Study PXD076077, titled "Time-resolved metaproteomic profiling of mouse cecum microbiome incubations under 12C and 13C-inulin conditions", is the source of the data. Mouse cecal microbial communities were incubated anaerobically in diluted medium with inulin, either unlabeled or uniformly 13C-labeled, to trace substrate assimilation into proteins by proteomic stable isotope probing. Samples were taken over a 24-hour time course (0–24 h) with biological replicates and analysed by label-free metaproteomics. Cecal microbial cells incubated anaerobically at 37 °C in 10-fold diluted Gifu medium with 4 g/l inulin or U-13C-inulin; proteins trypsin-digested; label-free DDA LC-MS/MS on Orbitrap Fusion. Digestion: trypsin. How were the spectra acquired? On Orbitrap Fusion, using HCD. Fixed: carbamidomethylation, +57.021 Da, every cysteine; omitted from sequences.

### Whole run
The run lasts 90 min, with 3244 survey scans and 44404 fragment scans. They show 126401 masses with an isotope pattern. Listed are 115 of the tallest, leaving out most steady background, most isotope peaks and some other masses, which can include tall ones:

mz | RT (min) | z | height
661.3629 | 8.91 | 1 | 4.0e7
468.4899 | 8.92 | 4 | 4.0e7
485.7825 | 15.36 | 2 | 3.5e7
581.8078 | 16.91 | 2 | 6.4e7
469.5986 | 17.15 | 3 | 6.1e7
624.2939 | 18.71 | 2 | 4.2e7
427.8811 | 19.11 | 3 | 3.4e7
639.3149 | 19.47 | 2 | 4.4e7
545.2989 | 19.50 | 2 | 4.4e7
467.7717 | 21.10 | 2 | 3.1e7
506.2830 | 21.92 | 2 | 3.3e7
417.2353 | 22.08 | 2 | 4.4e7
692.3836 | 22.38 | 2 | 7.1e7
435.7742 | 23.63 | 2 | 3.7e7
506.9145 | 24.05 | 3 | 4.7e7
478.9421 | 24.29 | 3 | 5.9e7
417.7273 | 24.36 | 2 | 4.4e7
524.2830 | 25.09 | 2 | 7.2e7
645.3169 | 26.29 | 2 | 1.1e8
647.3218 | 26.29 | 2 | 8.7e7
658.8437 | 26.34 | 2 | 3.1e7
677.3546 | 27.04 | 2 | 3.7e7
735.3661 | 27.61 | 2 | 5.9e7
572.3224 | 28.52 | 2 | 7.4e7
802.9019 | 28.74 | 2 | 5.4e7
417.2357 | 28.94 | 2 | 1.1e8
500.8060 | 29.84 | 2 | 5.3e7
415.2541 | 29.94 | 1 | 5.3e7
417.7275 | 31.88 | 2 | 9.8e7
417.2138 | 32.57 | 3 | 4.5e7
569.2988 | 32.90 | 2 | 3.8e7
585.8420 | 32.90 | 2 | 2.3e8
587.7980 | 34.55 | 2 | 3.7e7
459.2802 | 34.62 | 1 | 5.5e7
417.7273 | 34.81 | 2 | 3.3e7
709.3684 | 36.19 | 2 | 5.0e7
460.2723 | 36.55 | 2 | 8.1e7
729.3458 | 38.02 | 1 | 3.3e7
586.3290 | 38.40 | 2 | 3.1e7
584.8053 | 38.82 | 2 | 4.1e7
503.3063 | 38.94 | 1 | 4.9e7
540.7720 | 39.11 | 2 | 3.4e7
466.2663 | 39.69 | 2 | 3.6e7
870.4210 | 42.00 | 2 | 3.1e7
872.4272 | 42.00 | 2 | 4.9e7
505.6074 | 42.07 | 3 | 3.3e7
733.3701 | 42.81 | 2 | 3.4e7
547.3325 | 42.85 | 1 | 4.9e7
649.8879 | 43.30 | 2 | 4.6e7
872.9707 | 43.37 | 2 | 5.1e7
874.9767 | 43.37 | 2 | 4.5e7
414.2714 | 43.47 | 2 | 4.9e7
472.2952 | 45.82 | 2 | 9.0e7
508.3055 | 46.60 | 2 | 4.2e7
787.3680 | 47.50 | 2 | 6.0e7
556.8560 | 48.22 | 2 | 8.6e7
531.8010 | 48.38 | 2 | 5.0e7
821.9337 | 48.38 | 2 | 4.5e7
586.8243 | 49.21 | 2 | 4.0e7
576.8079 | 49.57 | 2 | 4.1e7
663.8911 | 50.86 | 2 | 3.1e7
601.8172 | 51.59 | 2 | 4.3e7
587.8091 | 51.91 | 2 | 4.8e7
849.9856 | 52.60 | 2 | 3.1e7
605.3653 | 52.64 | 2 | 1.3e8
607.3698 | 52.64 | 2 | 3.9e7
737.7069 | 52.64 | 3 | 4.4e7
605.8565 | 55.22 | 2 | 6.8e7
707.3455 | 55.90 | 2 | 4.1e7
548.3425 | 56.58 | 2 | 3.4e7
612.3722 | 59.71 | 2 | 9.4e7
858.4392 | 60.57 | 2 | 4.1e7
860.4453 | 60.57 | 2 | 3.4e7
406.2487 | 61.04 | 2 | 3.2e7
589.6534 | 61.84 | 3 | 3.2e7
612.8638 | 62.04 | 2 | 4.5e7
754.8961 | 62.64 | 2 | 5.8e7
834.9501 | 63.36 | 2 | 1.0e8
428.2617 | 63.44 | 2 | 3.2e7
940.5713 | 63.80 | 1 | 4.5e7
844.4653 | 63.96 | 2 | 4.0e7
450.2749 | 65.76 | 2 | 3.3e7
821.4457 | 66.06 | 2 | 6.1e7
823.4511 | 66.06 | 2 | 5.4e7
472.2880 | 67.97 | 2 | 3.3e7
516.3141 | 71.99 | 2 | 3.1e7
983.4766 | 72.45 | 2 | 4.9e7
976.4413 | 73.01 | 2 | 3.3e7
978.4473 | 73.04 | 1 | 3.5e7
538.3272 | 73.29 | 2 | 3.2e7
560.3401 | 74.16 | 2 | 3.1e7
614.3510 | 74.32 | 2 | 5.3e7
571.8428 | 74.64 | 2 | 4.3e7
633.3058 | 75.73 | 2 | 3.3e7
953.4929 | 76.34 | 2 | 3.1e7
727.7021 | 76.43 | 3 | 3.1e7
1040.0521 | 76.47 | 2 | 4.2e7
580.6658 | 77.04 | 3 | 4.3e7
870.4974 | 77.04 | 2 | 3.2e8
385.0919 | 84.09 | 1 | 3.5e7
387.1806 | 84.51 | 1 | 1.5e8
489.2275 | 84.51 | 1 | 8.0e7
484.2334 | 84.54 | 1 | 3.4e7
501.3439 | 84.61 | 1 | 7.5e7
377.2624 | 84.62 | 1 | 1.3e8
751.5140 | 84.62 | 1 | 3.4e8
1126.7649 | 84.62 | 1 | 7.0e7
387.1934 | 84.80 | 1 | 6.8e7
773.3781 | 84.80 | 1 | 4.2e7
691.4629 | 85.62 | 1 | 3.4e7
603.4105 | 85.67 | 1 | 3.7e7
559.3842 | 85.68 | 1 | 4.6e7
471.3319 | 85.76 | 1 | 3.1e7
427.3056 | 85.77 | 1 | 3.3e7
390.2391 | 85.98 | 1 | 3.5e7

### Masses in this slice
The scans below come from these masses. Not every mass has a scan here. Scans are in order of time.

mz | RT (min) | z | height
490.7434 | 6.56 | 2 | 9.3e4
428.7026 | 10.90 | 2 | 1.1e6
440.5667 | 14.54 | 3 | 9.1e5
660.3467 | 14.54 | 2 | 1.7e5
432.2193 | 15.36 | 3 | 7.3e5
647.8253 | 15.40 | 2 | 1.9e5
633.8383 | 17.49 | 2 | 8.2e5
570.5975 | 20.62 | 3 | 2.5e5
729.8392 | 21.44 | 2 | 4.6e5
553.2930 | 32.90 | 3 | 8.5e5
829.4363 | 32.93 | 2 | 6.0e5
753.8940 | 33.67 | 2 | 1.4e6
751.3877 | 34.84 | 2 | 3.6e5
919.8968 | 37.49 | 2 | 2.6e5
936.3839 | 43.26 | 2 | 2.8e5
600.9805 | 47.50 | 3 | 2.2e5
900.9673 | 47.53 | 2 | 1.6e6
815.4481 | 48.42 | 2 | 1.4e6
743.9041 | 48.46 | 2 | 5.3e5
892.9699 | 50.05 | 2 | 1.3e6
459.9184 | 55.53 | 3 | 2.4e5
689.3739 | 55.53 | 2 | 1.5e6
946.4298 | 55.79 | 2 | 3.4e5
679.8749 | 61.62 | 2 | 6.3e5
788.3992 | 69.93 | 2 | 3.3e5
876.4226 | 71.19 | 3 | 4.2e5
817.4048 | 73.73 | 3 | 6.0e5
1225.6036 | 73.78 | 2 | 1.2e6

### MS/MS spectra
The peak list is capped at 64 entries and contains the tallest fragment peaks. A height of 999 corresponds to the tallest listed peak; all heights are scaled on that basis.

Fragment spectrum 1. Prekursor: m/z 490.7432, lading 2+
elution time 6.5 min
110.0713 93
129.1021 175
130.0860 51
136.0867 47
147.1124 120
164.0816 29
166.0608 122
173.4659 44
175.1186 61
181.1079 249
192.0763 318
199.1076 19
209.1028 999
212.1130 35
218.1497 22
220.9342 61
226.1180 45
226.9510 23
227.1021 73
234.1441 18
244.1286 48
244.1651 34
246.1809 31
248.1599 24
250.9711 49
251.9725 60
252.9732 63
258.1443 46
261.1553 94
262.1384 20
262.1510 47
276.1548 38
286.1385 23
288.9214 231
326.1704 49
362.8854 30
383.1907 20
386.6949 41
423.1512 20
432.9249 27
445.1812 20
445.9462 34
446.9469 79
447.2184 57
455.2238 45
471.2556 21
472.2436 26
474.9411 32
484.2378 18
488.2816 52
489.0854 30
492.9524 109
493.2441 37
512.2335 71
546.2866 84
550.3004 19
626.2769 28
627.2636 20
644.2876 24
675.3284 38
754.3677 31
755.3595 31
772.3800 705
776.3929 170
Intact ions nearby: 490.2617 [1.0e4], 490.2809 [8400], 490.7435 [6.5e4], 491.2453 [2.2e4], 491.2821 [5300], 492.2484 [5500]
Rank 1: AHPEVGENK, high, 99%
Annotated peaks: 147.1124: y1 | 261.1553: y2 | 447.2184: y4 | 546.2866: y5 | 675.3284: y6 | 772.3800: y7 | 386.6949: y7++ | 455.2238: y8++ | 209.1028: b2 | 129.1021: y1-H2O | 130.0860: y1-NH3 | 244.1286: y2-NH3 | 754.3677: y7-H2O | 755.3595: y7-NH3 | 181.1079: a2 | 199.1076: internal-PE-CO | 227.1021: internal-PE | 286.1385: internal-EVG | 326.1704: internal-PEV | 383.1907: internal-PEVG | 512.2335: internal-PEVGE | 626.2769: internal-PEVGEN | 110.0713: imm(H)

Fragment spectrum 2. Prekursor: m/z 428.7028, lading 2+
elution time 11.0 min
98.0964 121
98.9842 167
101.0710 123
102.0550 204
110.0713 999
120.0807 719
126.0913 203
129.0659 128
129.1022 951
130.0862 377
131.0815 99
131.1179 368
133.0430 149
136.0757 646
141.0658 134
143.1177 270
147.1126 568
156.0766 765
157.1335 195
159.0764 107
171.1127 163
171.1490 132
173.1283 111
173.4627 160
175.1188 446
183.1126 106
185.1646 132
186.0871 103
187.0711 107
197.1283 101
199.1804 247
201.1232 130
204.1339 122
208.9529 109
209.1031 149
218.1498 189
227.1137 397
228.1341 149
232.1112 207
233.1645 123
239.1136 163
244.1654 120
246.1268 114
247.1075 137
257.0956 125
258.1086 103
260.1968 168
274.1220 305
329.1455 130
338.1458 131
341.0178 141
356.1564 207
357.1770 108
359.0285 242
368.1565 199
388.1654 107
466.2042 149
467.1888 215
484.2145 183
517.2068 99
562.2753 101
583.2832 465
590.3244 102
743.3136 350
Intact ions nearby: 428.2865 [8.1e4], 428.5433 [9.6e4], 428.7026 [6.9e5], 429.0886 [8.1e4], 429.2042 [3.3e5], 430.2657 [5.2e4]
Rank 1: ICVQEAH, high, 99%
Annotated peaks: 156.0766: y1 | 227.1137: y2 | 356.1564: y3 | 484.2145: y4 | 583.2832: y5 | 743.3136: y6 | 274.1220: b2 | 209.1031: y2-H2O | 338.1458: y3-H2O | 466.2042: y4-H2O | 467.1888: y4-NH3 | 246.1268: a2 | 329.1455: internal-QEA | 357.1770: internal-VQE | 388.1654: internal-CVQ | 517.2068: internal-CVQE | 101.0710: imm(Q) | 102.0550: imm(E) | 110.0713: imm(H) | 133.0430: imm(C(cam))

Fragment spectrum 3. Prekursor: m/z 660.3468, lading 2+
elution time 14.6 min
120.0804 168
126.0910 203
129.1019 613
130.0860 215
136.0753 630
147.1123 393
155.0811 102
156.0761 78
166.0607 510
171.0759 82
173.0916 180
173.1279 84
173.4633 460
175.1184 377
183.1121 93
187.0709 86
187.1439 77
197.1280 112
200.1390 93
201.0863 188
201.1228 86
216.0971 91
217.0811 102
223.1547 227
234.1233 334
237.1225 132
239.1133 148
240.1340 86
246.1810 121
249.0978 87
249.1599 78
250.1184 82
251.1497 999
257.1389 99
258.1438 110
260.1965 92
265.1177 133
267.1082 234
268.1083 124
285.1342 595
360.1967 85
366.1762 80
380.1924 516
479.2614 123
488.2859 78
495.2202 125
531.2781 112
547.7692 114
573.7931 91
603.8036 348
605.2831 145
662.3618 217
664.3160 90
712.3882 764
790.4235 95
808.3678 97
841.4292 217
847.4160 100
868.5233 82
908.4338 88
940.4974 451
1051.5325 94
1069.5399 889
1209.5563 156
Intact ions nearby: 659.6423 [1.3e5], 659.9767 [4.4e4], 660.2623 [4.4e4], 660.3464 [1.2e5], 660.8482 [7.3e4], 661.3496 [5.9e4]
Rank 1: IHEVEPGHFVR, high, 99%
Annotated peaks: 175.1184: y1 | 712.3882: y6 | 841.4292: y7 | 940.4974: y8 | 1069.5399: y9 | 603.8036: y10++ | 251.1497: b2 | 380.1924: b3 | 479.2614: b4 | 1051.5325: y9-H2O | 223.1547: a2 | 366.1762: internal-HEV | 495.2202: internal-HEVE | 120.0804: imm(F)

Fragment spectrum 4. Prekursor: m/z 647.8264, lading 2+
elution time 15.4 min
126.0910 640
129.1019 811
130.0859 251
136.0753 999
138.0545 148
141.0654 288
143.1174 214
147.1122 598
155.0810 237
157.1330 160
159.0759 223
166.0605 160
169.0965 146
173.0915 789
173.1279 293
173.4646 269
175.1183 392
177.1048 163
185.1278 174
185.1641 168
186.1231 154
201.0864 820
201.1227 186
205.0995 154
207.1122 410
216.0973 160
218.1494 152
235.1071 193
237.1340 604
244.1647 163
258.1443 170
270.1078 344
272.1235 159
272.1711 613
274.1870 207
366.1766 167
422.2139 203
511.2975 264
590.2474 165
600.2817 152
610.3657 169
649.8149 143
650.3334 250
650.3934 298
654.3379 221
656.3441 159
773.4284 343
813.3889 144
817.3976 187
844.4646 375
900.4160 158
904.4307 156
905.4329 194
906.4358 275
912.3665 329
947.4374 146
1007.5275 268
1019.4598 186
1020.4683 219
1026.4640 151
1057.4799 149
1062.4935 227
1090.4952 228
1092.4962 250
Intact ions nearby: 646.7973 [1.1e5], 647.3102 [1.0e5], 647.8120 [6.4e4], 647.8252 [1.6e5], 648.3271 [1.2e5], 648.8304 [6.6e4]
Rank 1: GTEYAYVHVQK, high, 99%
Annotated peaks: 147.1122: y1 | 511.2975: y4 | 610.3657: y5 | 773.4284: y6 | 844.4646: y7 | 1007.5275: y8 | 159.0759: b2 | 1020.4683: b9 | 129.1019: y1-H2O | 130.0859: y1-NH3 | 258.1443: y2-NH3 | 141.0654: b2-H2O | 270.1078: b3-H2O | 136.0753: imm(Y)

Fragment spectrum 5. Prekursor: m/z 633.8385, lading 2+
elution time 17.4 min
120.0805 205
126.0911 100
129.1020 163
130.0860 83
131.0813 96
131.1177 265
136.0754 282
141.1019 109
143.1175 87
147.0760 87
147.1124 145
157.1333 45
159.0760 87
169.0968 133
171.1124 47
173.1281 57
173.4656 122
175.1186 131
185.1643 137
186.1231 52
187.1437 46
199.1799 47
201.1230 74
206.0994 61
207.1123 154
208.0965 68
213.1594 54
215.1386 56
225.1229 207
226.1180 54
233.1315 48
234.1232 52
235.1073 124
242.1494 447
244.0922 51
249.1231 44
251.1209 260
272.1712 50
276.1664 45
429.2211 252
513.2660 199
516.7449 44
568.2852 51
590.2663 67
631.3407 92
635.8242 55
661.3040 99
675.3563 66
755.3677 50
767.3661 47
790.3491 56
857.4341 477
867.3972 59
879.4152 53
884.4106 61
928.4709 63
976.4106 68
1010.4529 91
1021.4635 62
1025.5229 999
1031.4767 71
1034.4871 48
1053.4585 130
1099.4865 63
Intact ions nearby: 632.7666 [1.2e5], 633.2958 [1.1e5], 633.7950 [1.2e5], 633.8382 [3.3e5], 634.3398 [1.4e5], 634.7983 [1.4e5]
Rank 1: IQPAPQELQDK, fairly high, 90%
Annotated peaks: 147.1124: y1 | 857.4341: y7 | 429.2211: y7++ | 928.4709: y8 | 1025.5229: y9 | 513.2660: y9++ | 242.1494: b2 | 129.1020: y1-H2O | 130.0860: y1-NH3 | 568.2852: y10-H2O++ | 225.1229: b2-NH3

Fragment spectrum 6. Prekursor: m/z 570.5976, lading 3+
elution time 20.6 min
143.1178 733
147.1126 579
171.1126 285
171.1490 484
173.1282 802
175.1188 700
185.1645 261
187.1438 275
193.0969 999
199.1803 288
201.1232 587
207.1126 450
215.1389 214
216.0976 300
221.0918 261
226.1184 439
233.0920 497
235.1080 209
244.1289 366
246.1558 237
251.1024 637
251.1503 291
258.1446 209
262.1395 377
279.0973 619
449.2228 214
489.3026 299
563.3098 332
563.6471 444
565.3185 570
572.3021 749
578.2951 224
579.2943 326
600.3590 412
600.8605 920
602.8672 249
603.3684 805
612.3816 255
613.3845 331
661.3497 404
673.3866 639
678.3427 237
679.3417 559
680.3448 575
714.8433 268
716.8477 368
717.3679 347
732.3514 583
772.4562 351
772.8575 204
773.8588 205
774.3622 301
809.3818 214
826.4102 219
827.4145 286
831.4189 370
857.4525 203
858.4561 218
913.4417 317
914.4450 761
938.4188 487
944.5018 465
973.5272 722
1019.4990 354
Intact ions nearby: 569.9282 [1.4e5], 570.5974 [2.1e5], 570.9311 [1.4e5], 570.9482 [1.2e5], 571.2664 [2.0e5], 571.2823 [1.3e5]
Rank 1: YDAEAHDMIGDVKDK at M+3, fairly high, 90%
Annotated peaks: 147.1126: y1 | 262.1395: y2 | 489.3026: y4 | 661.3497: y6 | 714.8433: y13++ | 279.0973: b2 | 244.1289: y2-H2O | 251.1024: a2

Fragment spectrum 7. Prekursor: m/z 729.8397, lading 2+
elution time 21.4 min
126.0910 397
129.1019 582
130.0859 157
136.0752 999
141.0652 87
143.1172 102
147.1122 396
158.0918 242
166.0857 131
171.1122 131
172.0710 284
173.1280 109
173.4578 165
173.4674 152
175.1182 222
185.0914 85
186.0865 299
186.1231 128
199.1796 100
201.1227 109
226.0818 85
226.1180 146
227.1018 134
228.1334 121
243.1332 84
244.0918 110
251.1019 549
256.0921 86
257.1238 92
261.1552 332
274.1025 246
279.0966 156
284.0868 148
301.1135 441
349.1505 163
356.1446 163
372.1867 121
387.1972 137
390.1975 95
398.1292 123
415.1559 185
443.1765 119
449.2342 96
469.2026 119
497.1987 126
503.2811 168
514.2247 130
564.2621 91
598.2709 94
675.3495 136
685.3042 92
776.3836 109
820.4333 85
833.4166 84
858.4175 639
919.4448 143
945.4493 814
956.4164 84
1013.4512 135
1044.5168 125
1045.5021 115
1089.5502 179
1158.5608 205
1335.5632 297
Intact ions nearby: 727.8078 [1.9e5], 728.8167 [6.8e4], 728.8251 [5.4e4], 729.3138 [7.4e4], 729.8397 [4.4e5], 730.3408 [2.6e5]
Rank 1: NGENVSPEELENK, high, 99%
Annotated peaks: 147.1122: y1 | 261.1552: y2 | 390.1975: y3 | 503.2811: y4 | 858.4175: y7 | 945.4493: y8 | 1044.5168: y9 | 1158.5608: y10 | 172.0710: b2 | 301.1135: b3 | 415.1559: b4 | 514.2247: b5 | 129.1019: y1-H2O | 130.0859: y1-NH3 | 372.1867: y3-H2O | 284.0868: b3-NH3 | 398.1292: b4-NH3 | 497.1987: b5-NH3 | 356.1446: internal-PEE | 443.1765: internal-SPEE | 598.2709: internal-PEELE

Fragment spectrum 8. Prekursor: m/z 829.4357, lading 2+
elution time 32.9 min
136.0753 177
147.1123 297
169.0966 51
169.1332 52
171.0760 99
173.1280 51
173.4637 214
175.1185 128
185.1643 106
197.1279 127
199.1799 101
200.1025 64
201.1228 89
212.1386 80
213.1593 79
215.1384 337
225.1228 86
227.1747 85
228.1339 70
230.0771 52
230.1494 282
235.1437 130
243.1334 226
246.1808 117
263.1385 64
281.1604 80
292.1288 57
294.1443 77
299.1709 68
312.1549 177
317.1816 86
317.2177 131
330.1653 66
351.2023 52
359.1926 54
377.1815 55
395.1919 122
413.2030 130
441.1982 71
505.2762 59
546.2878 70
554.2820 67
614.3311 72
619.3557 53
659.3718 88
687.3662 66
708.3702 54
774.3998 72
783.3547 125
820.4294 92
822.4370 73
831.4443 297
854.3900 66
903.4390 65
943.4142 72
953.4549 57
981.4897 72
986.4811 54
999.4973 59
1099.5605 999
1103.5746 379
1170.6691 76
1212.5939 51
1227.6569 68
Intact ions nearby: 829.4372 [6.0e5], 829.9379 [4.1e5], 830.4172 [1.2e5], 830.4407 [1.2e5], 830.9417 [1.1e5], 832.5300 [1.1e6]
Rank 1: ELSTKPVEDINDAVK, high, 99%
Annotated peaks: 147.1123: y1 | 246.1808: y2 | 317.2177: y3 | 546.2878: y5 | 659.3718: y6 | 774.3998: y7 | 903.4390: y8 | 1099.5605: y10 | 1227.6569: y11 | 614.3311: y11++ | 708.3702: y13++ | 243.1334: b2 | 330.1653: b3 | 999.4973: b9 | 225.1228: b2-H2O | 312.1549: b3-H2O | 413.2030: b4-H2O | 981.4897: b9-H2O | 215.1384: a2 | 820.4294: prec-H2O++ | 169.1332: internal-PV-CO | 173.1280: internal-LS-CO | 197.1279: internal-PV | 201.1228: internal-LS | 212.1386: internal-TK-H2O | 228.1339: internal-IN | 230.0771: internal-ND | 230.1494: internal-TK | 299.1709: internal-STK-H2O | 317.1816: internal-STK | 441.1982: internal-PVED | 554.2820: internal-PVEDI

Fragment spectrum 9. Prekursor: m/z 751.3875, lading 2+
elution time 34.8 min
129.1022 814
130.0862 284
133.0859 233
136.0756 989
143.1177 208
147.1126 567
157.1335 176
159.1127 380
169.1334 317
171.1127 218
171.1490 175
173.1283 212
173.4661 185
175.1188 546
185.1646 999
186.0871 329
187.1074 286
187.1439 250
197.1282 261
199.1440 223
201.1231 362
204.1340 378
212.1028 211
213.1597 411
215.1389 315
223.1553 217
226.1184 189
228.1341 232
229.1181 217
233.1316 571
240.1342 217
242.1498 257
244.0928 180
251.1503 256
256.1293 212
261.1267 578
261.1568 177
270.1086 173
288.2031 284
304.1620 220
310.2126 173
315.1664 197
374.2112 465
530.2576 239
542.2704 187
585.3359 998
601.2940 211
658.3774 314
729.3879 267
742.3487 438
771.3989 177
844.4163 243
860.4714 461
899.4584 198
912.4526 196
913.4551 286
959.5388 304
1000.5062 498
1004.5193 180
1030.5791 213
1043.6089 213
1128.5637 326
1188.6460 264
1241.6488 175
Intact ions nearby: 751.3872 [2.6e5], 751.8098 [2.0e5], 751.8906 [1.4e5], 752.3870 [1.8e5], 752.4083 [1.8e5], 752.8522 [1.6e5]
Rank 1: M(ox)LLQTQADPAEIR, high, 99%
Annotated peaks: 175.1188: y1 | 288.2031: y2 | 585.3359: y5 | 771.3989: y7 | 899.4584: y8 | 1000.5062: y9 | 1128.5637: y10 | 1241.6488: y11 | 261.1267: b2 | 374.2112: b3 | 197.1282: b2-CH4SO | 310.2126: b3-CH4SO | 233.1316: a2

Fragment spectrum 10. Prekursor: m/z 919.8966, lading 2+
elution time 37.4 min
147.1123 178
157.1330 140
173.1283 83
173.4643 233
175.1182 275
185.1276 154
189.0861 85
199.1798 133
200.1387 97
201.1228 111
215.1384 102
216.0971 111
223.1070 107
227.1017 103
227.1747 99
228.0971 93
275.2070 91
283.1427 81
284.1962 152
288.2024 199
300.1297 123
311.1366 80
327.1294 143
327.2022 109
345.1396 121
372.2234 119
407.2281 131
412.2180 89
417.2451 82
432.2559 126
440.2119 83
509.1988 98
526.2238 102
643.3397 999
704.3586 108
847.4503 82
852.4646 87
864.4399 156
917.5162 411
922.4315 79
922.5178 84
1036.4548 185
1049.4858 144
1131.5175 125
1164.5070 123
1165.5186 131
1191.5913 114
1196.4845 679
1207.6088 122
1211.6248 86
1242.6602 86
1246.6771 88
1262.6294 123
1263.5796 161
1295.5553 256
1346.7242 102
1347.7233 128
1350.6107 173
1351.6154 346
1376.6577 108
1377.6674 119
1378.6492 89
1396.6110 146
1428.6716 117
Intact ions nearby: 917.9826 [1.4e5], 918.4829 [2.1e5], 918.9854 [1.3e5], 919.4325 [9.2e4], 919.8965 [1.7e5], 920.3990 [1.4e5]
Rank 1: VGDGNTVCDYDPEEIR, high, 99%
Annotated peaks: 175.1182: y1 | 288.2024: y2 | 417.2451: y3 | 643.3397: y5 | 1036.4548: y8 | 1196.4845: y9 | 1295.5553: y10 | 1396.6110: y11 | 311.1366: b4-H2O | 526.2238: b6-H2O

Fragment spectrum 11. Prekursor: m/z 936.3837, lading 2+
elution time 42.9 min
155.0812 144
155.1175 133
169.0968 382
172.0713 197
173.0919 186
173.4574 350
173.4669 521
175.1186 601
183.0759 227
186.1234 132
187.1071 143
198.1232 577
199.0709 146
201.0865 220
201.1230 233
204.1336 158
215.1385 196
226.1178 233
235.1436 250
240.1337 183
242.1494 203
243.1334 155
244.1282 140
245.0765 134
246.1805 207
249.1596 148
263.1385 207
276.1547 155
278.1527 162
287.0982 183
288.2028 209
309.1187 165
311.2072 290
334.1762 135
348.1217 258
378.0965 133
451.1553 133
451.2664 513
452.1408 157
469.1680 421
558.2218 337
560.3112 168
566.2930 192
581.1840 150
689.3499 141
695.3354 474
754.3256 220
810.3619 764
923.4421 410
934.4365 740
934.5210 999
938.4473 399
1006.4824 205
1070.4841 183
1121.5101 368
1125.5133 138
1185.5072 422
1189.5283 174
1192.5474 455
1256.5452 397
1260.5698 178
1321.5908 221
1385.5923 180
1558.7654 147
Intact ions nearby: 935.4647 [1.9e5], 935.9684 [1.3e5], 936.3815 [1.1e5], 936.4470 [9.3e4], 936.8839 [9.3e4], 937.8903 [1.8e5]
Rank 1: EAGNDEADM(ox)IDEDYLR, medium, 75%; or EAGNDEADM(ox)IDEDYIR, very low, 25%
Mass alone cannot separate the I and L versions.
Annotated peaks under the best match: 175.1186: y1 | 288.2028: y2 | 451.2664: y3 | 566.2930: y4 | 695.3354: y5 | 810.3619: y6 | 923.4421: y7 | 1070.4841: y8 | 1185.5072: y9 | 1256.5452: y10 | 1385.5923: y11 | 201.0865: b2 | 1006.4824: y8-CH4SO | 1121.5101: y9-CH4SO | 1192.5474: y10-CH4SO | 1321.5908: y11-CH4SO | 183.0759: b2-H2O | 469.1680: b5-H2O | 173.0919: a2 | 287.0982: internal-GND

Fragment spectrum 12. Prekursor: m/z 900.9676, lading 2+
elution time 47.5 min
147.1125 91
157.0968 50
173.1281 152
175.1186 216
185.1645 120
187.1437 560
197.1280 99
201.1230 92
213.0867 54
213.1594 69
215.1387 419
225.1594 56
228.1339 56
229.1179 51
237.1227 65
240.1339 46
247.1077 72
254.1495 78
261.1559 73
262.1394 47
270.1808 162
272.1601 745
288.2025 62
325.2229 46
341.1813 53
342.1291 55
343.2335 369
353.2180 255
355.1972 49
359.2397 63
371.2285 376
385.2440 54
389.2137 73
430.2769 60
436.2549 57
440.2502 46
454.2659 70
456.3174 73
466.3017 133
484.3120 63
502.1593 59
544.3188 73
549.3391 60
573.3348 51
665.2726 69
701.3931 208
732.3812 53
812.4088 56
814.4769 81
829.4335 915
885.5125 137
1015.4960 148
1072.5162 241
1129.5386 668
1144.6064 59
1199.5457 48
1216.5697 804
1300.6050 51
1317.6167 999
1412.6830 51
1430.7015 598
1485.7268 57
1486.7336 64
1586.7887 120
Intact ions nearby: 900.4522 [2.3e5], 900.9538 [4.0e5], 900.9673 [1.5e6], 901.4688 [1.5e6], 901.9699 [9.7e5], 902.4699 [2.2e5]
Rank 1: TIGVLTSGGDAPGMNAAIR, high, 99%
Annotated peaks: 175.1186: y1 | 288.2025: y2 | 359.2397: y3 | 430.2769: y4 | 544.3188: y5 | 732.3812: y7 | 829.4335: y8 | 1015.4960: y10 | 1072.5162: y11 | 1129.5386: y12 | 1216.5697: y13 | 1317.6167: y14 | 1430.7015: y15 | 1586.7887: y17 | 215.1387: b2 | 272.1601: b3 | 371.2285: b4 | 484.3120: b5 | 812.4088: y8-NH3 | 1199.5457: y13-NH3 | 1412.6830: y15-H2O | 197.1280: b2-H2O | 254.1495: b3-H2O | 353.2180: b4-H2O | 466.3017: b5-H2O | 187.1437: a2 | 343.2335: a4 | 456.3174: a5 | 157.0968: internal-GV | 185.1645: internal-VL-CO | 213.1594: internal-VL | 270.1808: internal-IGV

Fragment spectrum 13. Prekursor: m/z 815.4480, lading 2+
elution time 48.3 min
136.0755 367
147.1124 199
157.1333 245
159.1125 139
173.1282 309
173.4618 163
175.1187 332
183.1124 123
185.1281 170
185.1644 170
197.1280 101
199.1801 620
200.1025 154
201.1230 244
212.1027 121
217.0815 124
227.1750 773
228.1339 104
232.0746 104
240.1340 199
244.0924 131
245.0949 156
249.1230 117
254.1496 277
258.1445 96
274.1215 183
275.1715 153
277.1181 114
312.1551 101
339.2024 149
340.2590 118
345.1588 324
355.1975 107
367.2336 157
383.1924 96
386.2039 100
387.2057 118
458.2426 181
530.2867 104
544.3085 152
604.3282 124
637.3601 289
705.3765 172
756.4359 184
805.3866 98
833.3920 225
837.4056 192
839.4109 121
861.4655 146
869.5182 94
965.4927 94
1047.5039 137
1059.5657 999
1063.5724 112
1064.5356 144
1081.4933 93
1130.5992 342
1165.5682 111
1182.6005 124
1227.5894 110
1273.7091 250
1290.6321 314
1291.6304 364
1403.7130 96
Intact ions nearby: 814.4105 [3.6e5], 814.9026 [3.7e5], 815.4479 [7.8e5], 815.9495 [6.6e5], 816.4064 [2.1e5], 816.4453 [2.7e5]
Rank 1: ILICAPTGVTSIEQK, high, 99%
Annotated peaks: 147.1124: y1 | 275.1715: y2 | 604.3282: y5 | 705.3765: y6 | 861.4655: y8 | 1059.5657: y10 | 530.2867: y10++ | 1130.5992: y11 | 1290.6321: y12 | 1403.7130: y13 | 227.1750: b2 | 340.2590: b3 | 258.1445: y2-NH3 | 386.2039: y3-H2O | 199.1801: a2 | 345.1588: internal-ICA | 355.1975: internal-PTGV | 387.2057: internal-LIC | 458.2426: internal-LICA | 1291.6304: y12 iso1

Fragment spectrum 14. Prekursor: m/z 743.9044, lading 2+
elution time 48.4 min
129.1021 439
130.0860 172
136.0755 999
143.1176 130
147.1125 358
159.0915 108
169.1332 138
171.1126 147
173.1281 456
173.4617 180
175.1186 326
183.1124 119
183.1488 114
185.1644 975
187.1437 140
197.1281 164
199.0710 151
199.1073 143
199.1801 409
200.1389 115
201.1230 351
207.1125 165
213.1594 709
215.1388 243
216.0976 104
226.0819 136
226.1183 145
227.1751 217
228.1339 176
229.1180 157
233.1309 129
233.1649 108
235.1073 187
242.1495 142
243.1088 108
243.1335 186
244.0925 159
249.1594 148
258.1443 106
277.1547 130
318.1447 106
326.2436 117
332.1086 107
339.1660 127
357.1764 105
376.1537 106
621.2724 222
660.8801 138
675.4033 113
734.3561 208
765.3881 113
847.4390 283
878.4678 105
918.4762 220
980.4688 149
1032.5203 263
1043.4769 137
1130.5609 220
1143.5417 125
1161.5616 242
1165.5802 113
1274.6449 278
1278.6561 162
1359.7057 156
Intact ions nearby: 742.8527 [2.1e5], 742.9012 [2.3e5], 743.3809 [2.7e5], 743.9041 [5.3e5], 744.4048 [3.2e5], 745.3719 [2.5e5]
Rank 1: VIIENALLTDEEK, high, 99%
Annotated peaks: 147.1125: y1 | 621.2724: y5 | 734.3561: y6 | 847.4390: y7 | 918.4762: y8 | 1032.5203: y9 | 1161.5616: y10 | 1274.6449: y11 | 213.1594: b2 | 326.2436: b3 | 129.1021: y1-H2O | 130.0860: y1-NH3 | 258.1443: y2-H2O | 1143.5417: y10-H2O | 185.1644: a2 | 339.1660: internal-IEN-H2O | 357.1764: internal-IEN

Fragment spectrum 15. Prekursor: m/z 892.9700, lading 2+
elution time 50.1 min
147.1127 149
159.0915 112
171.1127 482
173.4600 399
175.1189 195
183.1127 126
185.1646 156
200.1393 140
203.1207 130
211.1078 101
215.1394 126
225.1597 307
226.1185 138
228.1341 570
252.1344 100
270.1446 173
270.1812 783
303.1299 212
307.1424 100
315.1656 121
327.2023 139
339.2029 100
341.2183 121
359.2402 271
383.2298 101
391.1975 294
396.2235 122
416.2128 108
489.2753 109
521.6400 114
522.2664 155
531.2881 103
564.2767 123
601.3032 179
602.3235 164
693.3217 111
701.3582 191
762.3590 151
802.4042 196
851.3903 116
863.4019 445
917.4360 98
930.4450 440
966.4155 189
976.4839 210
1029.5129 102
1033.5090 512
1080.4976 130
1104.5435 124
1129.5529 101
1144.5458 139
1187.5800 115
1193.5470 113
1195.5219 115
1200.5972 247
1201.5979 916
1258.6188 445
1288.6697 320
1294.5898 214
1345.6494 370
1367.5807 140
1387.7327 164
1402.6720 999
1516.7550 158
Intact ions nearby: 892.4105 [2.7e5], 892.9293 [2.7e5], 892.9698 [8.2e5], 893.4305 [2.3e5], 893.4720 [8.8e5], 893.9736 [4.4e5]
Rank 1: VAVIGSGPAGLTCAGDLAR, high, 99%
Annotated peaks: 175.1189: y1 | 359.2402: y3 | 531.2881: y5 | 602.3235: y6 | 762.3590: y7 | 863.4019: y8 | 976.4839: y9 | 1033.5090: y10 | 1104.5435: y11 | 1201.5979: y12 | 601.3032: y12++ | 1258.6188: y13 | 1345.6494: y14 | 1402.6720: y15 | 171.1127: b2 | 270.1812: b3 | 693.3217: y15-NH3++ | 215.1394: internal-LT | 226.1185: internal-GPA | 315.1656: internal-IGSG | 339.2029: internal-PAGL | 341.2183: internal-AVIG
Probably mixed in: LGVFGDDYDTPDGTGVR (2+), giving 489.2753: y5 | 701.3582: y7 | 802.4042: y8 | 917.4360: y9 | 1080.4976: y10 | 1195.5219: y11

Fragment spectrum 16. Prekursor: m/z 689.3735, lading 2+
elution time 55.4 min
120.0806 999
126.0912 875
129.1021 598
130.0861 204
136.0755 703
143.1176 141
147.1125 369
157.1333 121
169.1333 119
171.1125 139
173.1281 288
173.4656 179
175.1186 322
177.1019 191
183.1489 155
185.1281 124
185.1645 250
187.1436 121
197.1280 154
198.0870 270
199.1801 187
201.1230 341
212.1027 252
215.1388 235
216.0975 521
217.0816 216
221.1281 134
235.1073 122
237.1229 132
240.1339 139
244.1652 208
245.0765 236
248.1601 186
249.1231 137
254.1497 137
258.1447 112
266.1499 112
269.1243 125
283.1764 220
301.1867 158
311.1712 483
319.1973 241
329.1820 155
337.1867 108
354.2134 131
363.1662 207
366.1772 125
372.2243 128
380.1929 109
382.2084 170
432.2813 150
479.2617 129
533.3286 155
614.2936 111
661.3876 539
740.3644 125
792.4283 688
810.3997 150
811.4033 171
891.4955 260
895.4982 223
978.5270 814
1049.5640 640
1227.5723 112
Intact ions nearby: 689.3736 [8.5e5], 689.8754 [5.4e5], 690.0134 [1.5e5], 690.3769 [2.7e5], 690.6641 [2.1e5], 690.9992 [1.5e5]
Rank 1: GASLASVMGATLATK, high, 99%
Annotated peaks: 147.1125: y1 | 248.1601: y2 | 319.1973: y3 | 432.2813: y4 | 533.3286: y5 | 661.3876: y7 | 792.4283: y8 | 891.4955: y9 | 978.5270: y10 | 1049.5640: y11 | 216.0975: b3 | 329.1820: b4 | 129.1021: y1-H2O | 130.0861: y1-NH3 | 301.1867: y3-H2O | 198.0870: b3-H2O | 311.1712: b4-H2O | 382.2084: b5-H2O | 240.1339: internal-ASV-H2O | 258.1447: internal-ASV

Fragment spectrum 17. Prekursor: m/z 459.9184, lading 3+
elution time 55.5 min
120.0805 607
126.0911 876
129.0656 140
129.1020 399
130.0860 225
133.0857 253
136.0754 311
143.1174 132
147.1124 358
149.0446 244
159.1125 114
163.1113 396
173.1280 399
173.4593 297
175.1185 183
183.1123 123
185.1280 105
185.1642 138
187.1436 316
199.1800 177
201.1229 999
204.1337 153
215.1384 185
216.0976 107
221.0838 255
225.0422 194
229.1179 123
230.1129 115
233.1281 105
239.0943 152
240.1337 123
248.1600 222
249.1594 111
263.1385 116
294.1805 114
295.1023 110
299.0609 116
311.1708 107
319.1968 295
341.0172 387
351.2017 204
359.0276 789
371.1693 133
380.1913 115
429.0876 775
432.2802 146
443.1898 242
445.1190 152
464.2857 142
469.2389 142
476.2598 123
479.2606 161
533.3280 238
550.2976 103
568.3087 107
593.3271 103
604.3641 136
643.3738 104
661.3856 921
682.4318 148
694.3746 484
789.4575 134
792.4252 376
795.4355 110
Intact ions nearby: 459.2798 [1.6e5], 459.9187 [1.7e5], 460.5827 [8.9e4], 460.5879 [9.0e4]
Same neutral mass as scan 16, in a different charge state and at about the same time. Recurring here: scan 16's b3, y1, y2, y3, y4, y5, y7 and y8.
Rank 1: GASLASVMGATLATK, high, 99%
Annotated peaks: 147.1124: y1 | 248.1600: y2 | 319.1968: y3 | 432.2802: y4 | 533.3280: y5 | 604.3641: y6 | 661.3856: y7 | 792.4252: y8 | 129.0656: b2 | 216.0976: b3 | 129.1020: y1-H2O | 130.0860: y1-NH3 | 643.3738: y7-H2O | 311.1708: b4-H2O | 469.2389: b6-H2O | 568.3087: b7-H2O | 230.1129: internal-GAT

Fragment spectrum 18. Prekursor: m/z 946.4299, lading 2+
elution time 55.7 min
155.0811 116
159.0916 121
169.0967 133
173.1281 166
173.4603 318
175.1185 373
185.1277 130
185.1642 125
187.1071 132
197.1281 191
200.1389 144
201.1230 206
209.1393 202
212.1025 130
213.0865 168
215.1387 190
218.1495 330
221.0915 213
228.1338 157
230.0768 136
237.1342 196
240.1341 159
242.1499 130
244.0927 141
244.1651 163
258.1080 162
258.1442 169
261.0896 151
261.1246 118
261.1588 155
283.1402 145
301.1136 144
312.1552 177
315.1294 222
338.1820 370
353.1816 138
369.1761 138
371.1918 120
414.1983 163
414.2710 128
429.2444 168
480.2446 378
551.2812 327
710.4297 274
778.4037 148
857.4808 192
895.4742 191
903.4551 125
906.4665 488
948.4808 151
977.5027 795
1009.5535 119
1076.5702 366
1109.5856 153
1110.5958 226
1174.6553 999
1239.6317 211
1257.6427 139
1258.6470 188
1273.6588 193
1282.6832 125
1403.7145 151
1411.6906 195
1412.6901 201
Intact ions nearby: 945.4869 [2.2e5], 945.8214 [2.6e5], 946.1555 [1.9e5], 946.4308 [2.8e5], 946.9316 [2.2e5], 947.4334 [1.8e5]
Rank 1: YGMEGDYVAGANIAGFEK, high, 99%
Annotated peaks: 480.2446: y4 | 551.2812: y5 | 778.4037: y7 | 906.4665: y9 | 977.5027: y10 | 1076.5702: y11 | 1239.6317: y12 | 1411.6906: y14 | 221.0915: b2 | 258.1442: y2-H2O | 228.1338: internal-VAG | 242.1499: internal-IAG | 1412.6901: y14 iso1

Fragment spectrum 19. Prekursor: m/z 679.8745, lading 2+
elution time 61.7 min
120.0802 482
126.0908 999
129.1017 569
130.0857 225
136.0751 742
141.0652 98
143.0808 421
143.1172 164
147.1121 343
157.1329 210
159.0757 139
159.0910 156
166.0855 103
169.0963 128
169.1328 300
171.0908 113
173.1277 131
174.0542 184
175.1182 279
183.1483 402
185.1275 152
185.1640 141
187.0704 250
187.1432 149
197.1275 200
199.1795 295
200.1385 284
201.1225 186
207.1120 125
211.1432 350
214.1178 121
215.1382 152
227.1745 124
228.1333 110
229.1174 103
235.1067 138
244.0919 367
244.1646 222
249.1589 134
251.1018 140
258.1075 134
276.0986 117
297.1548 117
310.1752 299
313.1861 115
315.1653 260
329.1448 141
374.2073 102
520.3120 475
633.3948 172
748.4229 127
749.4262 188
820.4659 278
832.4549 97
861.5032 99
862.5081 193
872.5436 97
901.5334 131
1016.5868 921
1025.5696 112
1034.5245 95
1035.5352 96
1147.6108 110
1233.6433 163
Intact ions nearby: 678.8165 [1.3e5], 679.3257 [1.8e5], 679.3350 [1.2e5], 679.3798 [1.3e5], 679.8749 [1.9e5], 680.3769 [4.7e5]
Rank 1: GEGVPVSAIIFGGR, fairly high, 90%
Annotated peaks: 175.1182: y1 | 820.4659: y8 | 1016.5868: y10 | 187.0704: b2 | 244.0919: b3 | 159.0757: a2 | 120.0802: imm(F)

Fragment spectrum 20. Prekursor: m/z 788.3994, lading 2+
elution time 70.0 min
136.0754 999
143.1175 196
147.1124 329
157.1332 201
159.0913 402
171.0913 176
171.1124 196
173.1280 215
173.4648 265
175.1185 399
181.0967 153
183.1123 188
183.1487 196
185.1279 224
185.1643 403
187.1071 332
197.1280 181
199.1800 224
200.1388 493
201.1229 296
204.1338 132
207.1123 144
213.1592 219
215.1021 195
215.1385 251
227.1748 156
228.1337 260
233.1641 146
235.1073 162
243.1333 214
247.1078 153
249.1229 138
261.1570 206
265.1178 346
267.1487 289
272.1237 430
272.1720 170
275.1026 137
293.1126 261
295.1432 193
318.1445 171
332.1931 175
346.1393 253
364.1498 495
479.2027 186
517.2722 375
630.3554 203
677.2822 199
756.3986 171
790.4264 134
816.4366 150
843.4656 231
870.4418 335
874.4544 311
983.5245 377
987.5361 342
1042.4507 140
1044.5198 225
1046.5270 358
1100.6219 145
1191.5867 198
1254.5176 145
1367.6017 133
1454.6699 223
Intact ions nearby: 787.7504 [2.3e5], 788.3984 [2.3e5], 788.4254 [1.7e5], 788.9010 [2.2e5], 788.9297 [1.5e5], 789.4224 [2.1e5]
Rank 1: DVGLFNNWIGQAGGK, high, 99%
Annotated peaks: 147.1124: y1 | 204.1338: y2 | 261.1570: y3 | 332.1931: y4 | 517.2722: y6 | 630.3554: y7 | 816.4366: y8 | 1044.5198: y10 | 1191.5867: y11 | 215.1021: b2 | 272.1237: b3 | 187.1071: a2 | 159.0913: imm(W)

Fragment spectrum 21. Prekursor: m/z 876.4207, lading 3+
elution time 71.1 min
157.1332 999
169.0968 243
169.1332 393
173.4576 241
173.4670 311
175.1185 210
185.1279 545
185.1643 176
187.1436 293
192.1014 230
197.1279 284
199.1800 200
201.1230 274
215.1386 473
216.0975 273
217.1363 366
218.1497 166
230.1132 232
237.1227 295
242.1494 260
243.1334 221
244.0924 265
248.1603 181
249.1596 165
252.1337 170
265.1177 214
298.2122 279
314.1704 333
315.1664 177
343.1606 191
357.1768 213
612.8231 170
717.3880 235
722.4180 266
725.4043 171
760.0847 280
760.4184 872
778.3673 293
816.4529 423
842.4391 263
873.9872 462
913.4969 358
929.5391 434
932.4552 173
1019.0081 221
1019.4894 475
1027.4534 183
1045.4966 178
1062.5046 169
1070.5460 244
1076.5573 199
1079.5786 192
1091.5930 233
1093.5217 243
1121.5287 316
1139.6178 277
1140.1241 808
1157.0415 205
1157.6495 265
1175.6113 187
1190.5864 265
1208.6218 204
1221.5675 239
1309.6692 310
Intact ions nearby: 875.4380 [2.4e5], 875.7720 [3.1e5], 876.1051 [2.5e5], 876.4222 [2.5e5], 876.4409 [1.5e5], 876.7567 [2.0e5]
Rank 1: VM(ox)DGAVLEAGDELTEGSVNPHDILK at M+2, medium, 70%
Annotated peaks: 187.1436: y3++ | 722.4180: y6 | 1079.5786: y10 | 1208.6218: y11 | 1309.6692: y12 | 1019.0081: y19++

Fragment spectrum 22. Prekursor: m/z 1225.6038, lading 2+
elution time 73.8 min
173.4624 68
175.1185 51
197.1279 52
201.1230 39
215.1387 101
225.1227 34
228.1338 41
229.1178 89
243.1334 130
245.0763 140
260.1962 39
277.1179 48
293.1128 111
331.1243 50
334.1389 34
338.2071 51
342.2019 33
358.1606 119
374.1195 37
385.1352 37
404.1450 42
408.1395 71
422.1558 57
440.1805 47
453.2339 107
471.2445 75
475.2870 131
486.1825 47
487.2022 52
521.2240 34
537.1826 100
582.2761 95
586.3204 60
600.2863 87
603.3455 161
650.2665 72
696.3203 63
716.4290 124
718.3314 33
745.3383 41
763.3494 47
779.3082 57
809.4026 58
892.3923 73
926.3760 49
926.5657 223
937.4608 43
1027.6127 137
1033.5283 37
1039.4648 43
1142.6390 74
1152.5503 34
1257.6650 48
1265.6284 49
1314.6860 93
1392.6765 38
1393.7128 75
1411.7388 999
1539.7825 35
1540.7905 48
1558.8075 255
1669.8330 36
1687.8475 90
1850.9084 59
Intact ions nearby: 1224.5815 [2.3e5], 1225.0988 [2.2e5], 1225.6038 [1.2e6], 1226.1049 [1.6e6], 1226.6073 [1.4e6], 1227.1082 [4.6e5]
Rank 1: ELLDEYEFPGDDTPIIQGSALK, high, 99%
Annotated peaks: 260.1962: y2 | 475.2870: y5 | 603.3455: y6 | 716.4290: y7 | 926.5657: y9 | 1027.6127: y10 | 1142.6390: y11 | 1257.6650: y12 | 1314.6860: y13 | 1411.7388: y14 | 1558.8075: y15 | 1687.8475: y16 | 1850.9084: y17 | 243.1334: b2 | 471.2445: b4 | 600.2863: b5 | 763.3494: b6 | 892.3923: b7 | 1039.4648: b8 | 586.3204: y6-NH3 | 1540.7905: y15-H2O | 1669.8330: y16-H2O | 225.1227: b2-H2O | 338.2071: b3-H2O | 453.2339: b4-H2O | 582.2761: b5-H2O | 745.3383: b6-H2O | 215.1387: a2 | 201.1230: internal-LD-CO | 229.1178: internal-LD | 245.0763: internal-DE | 277.1179: internal-EF | 293.1128: internal-EY | 342.2019: internal-LLD | 358.1606: internal-LDE | 385.1352: internal-PGDD | 404.1450: internal-EYE-H2O | 408.1395: internal-DEY | 422.1558: internal-EYE | 440.1805: internal-YEF | 486.1825: internal-PGDDT | 521.2240: internal-LDEY | 537.1826: internal-DEYE

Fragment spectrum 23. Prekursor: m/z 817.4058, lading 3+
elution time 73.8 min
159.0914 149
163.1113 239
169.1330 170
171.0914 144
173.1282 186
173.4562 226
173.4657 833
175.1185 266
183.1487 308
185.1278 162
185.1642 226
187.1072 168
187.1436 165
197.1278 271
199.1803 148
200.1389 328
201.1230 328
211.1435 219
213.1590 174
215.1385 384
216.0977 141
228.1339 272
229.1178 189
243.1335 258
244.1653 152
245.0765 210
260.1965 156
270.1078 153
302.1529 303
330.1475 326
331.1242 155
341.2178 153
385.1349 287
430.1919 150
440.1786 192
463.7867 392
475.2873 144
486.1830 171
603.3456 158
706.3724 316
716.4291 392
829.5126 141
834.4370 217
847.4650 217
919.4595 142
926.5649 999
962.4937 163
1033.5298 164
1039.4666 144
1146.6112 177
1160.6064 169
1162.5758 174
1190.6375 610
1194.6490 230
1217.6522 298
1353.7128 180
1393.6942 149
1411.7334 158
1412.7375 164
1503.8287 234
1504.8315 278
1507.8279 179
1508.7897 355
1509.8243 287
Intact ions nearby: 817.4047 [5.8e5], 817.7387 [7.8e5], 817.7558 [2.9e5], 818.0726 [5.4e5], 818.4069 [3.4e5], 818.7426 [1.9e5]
Same neutral mass as scan 22, at another charge and at about the same time. The peaks in common include that scan's b2, b8, y2, y5, y6, y7, y9 and y14.
Rank 1: ELLDEYEFPGDDTPIIQGSALK, fairly high, 90%
Annotated peaks: 260.1965: y2 | 475.2873: y5 | 603.3456: y6 | 716.4291: y7 | 829.5126: y8 | 926.5649: y9 | 463.7867: y9++ | 1411.7334: y14 | 706.3724: y14++ | 243.1335: b2 | 1039.4666: b8 | 201.1230: y4-NH3++ | 215.1385: a2 | 216.0977: internal-GSA | 270.1078: internal-PGD | 385.1349: internal-PGDD | 440.1786: internal-YEF | 486.1830: internal-PGDDT | 1412.7375: y14 iso1

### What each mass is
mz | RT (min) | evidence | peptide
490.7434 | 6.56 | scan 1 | AHPEVGENK
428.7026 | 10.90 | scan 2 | ICVQEAH
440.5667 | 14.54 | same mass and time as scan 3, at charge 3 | IHEVEPGHFVR
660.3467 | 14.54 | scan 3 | IHEVEPGHFVR
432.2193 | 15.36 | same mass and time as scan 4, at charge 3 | GTEYAYVHVQK
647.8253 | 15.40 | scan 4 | GTEYAYVHVQK
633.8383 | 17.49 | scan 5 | IQPAPQELQDK
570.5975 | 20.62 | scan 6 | YDAEAHDMIGDVKDK at M+3
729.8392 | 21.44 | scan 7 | NGENVSPEELENK
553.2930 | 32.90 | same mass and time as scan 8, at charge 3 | ELSTKPVEDINDAVK
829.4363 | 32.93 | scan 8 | ELSTKPVEDINDAVK
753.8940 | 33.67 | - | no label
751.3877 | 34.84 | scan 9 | M(ox)LLQTQADPAEIR
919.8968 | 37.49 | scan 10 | VGDGNTVCDYDPEEIR
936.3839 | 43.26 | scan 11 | EAGNDEADM(ox)IDEDYLR (I or L uncertain)
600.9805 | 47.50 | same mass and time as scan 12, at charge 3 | TIGVLTSGGDAPGMNAAIR
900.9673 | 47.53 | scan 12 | TIGVLTSGGDAPGMNAAIR
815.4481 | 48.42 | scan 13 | ILICAPTGVTSIEQK
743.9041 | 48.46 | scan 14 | VIIENALLTDEEK
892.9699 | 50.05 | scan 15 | VAVIGSGPAGLTCAGDLAR
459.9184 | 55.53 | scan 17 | GASLASVMGATLATK
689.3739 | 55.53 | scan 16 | GASLASVMGATLATK
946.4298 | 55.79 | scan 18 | YGMEGDYVAGANIAGFEK
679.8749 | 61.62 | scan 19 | GEGVPVSAIIFGGR
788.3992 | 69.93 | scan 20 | DVGLFNNWIGQAGGK
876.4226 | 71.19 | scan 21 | VM(ox)DGAVLEAGDELTEGSVNPHDILK at M+2 (uncertain)
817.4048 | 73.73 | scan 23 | ELLDEYEFPGDDTPIIQGSALK
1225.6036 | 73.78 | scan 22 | ELLDEYEFPGDDTPIIQGSALK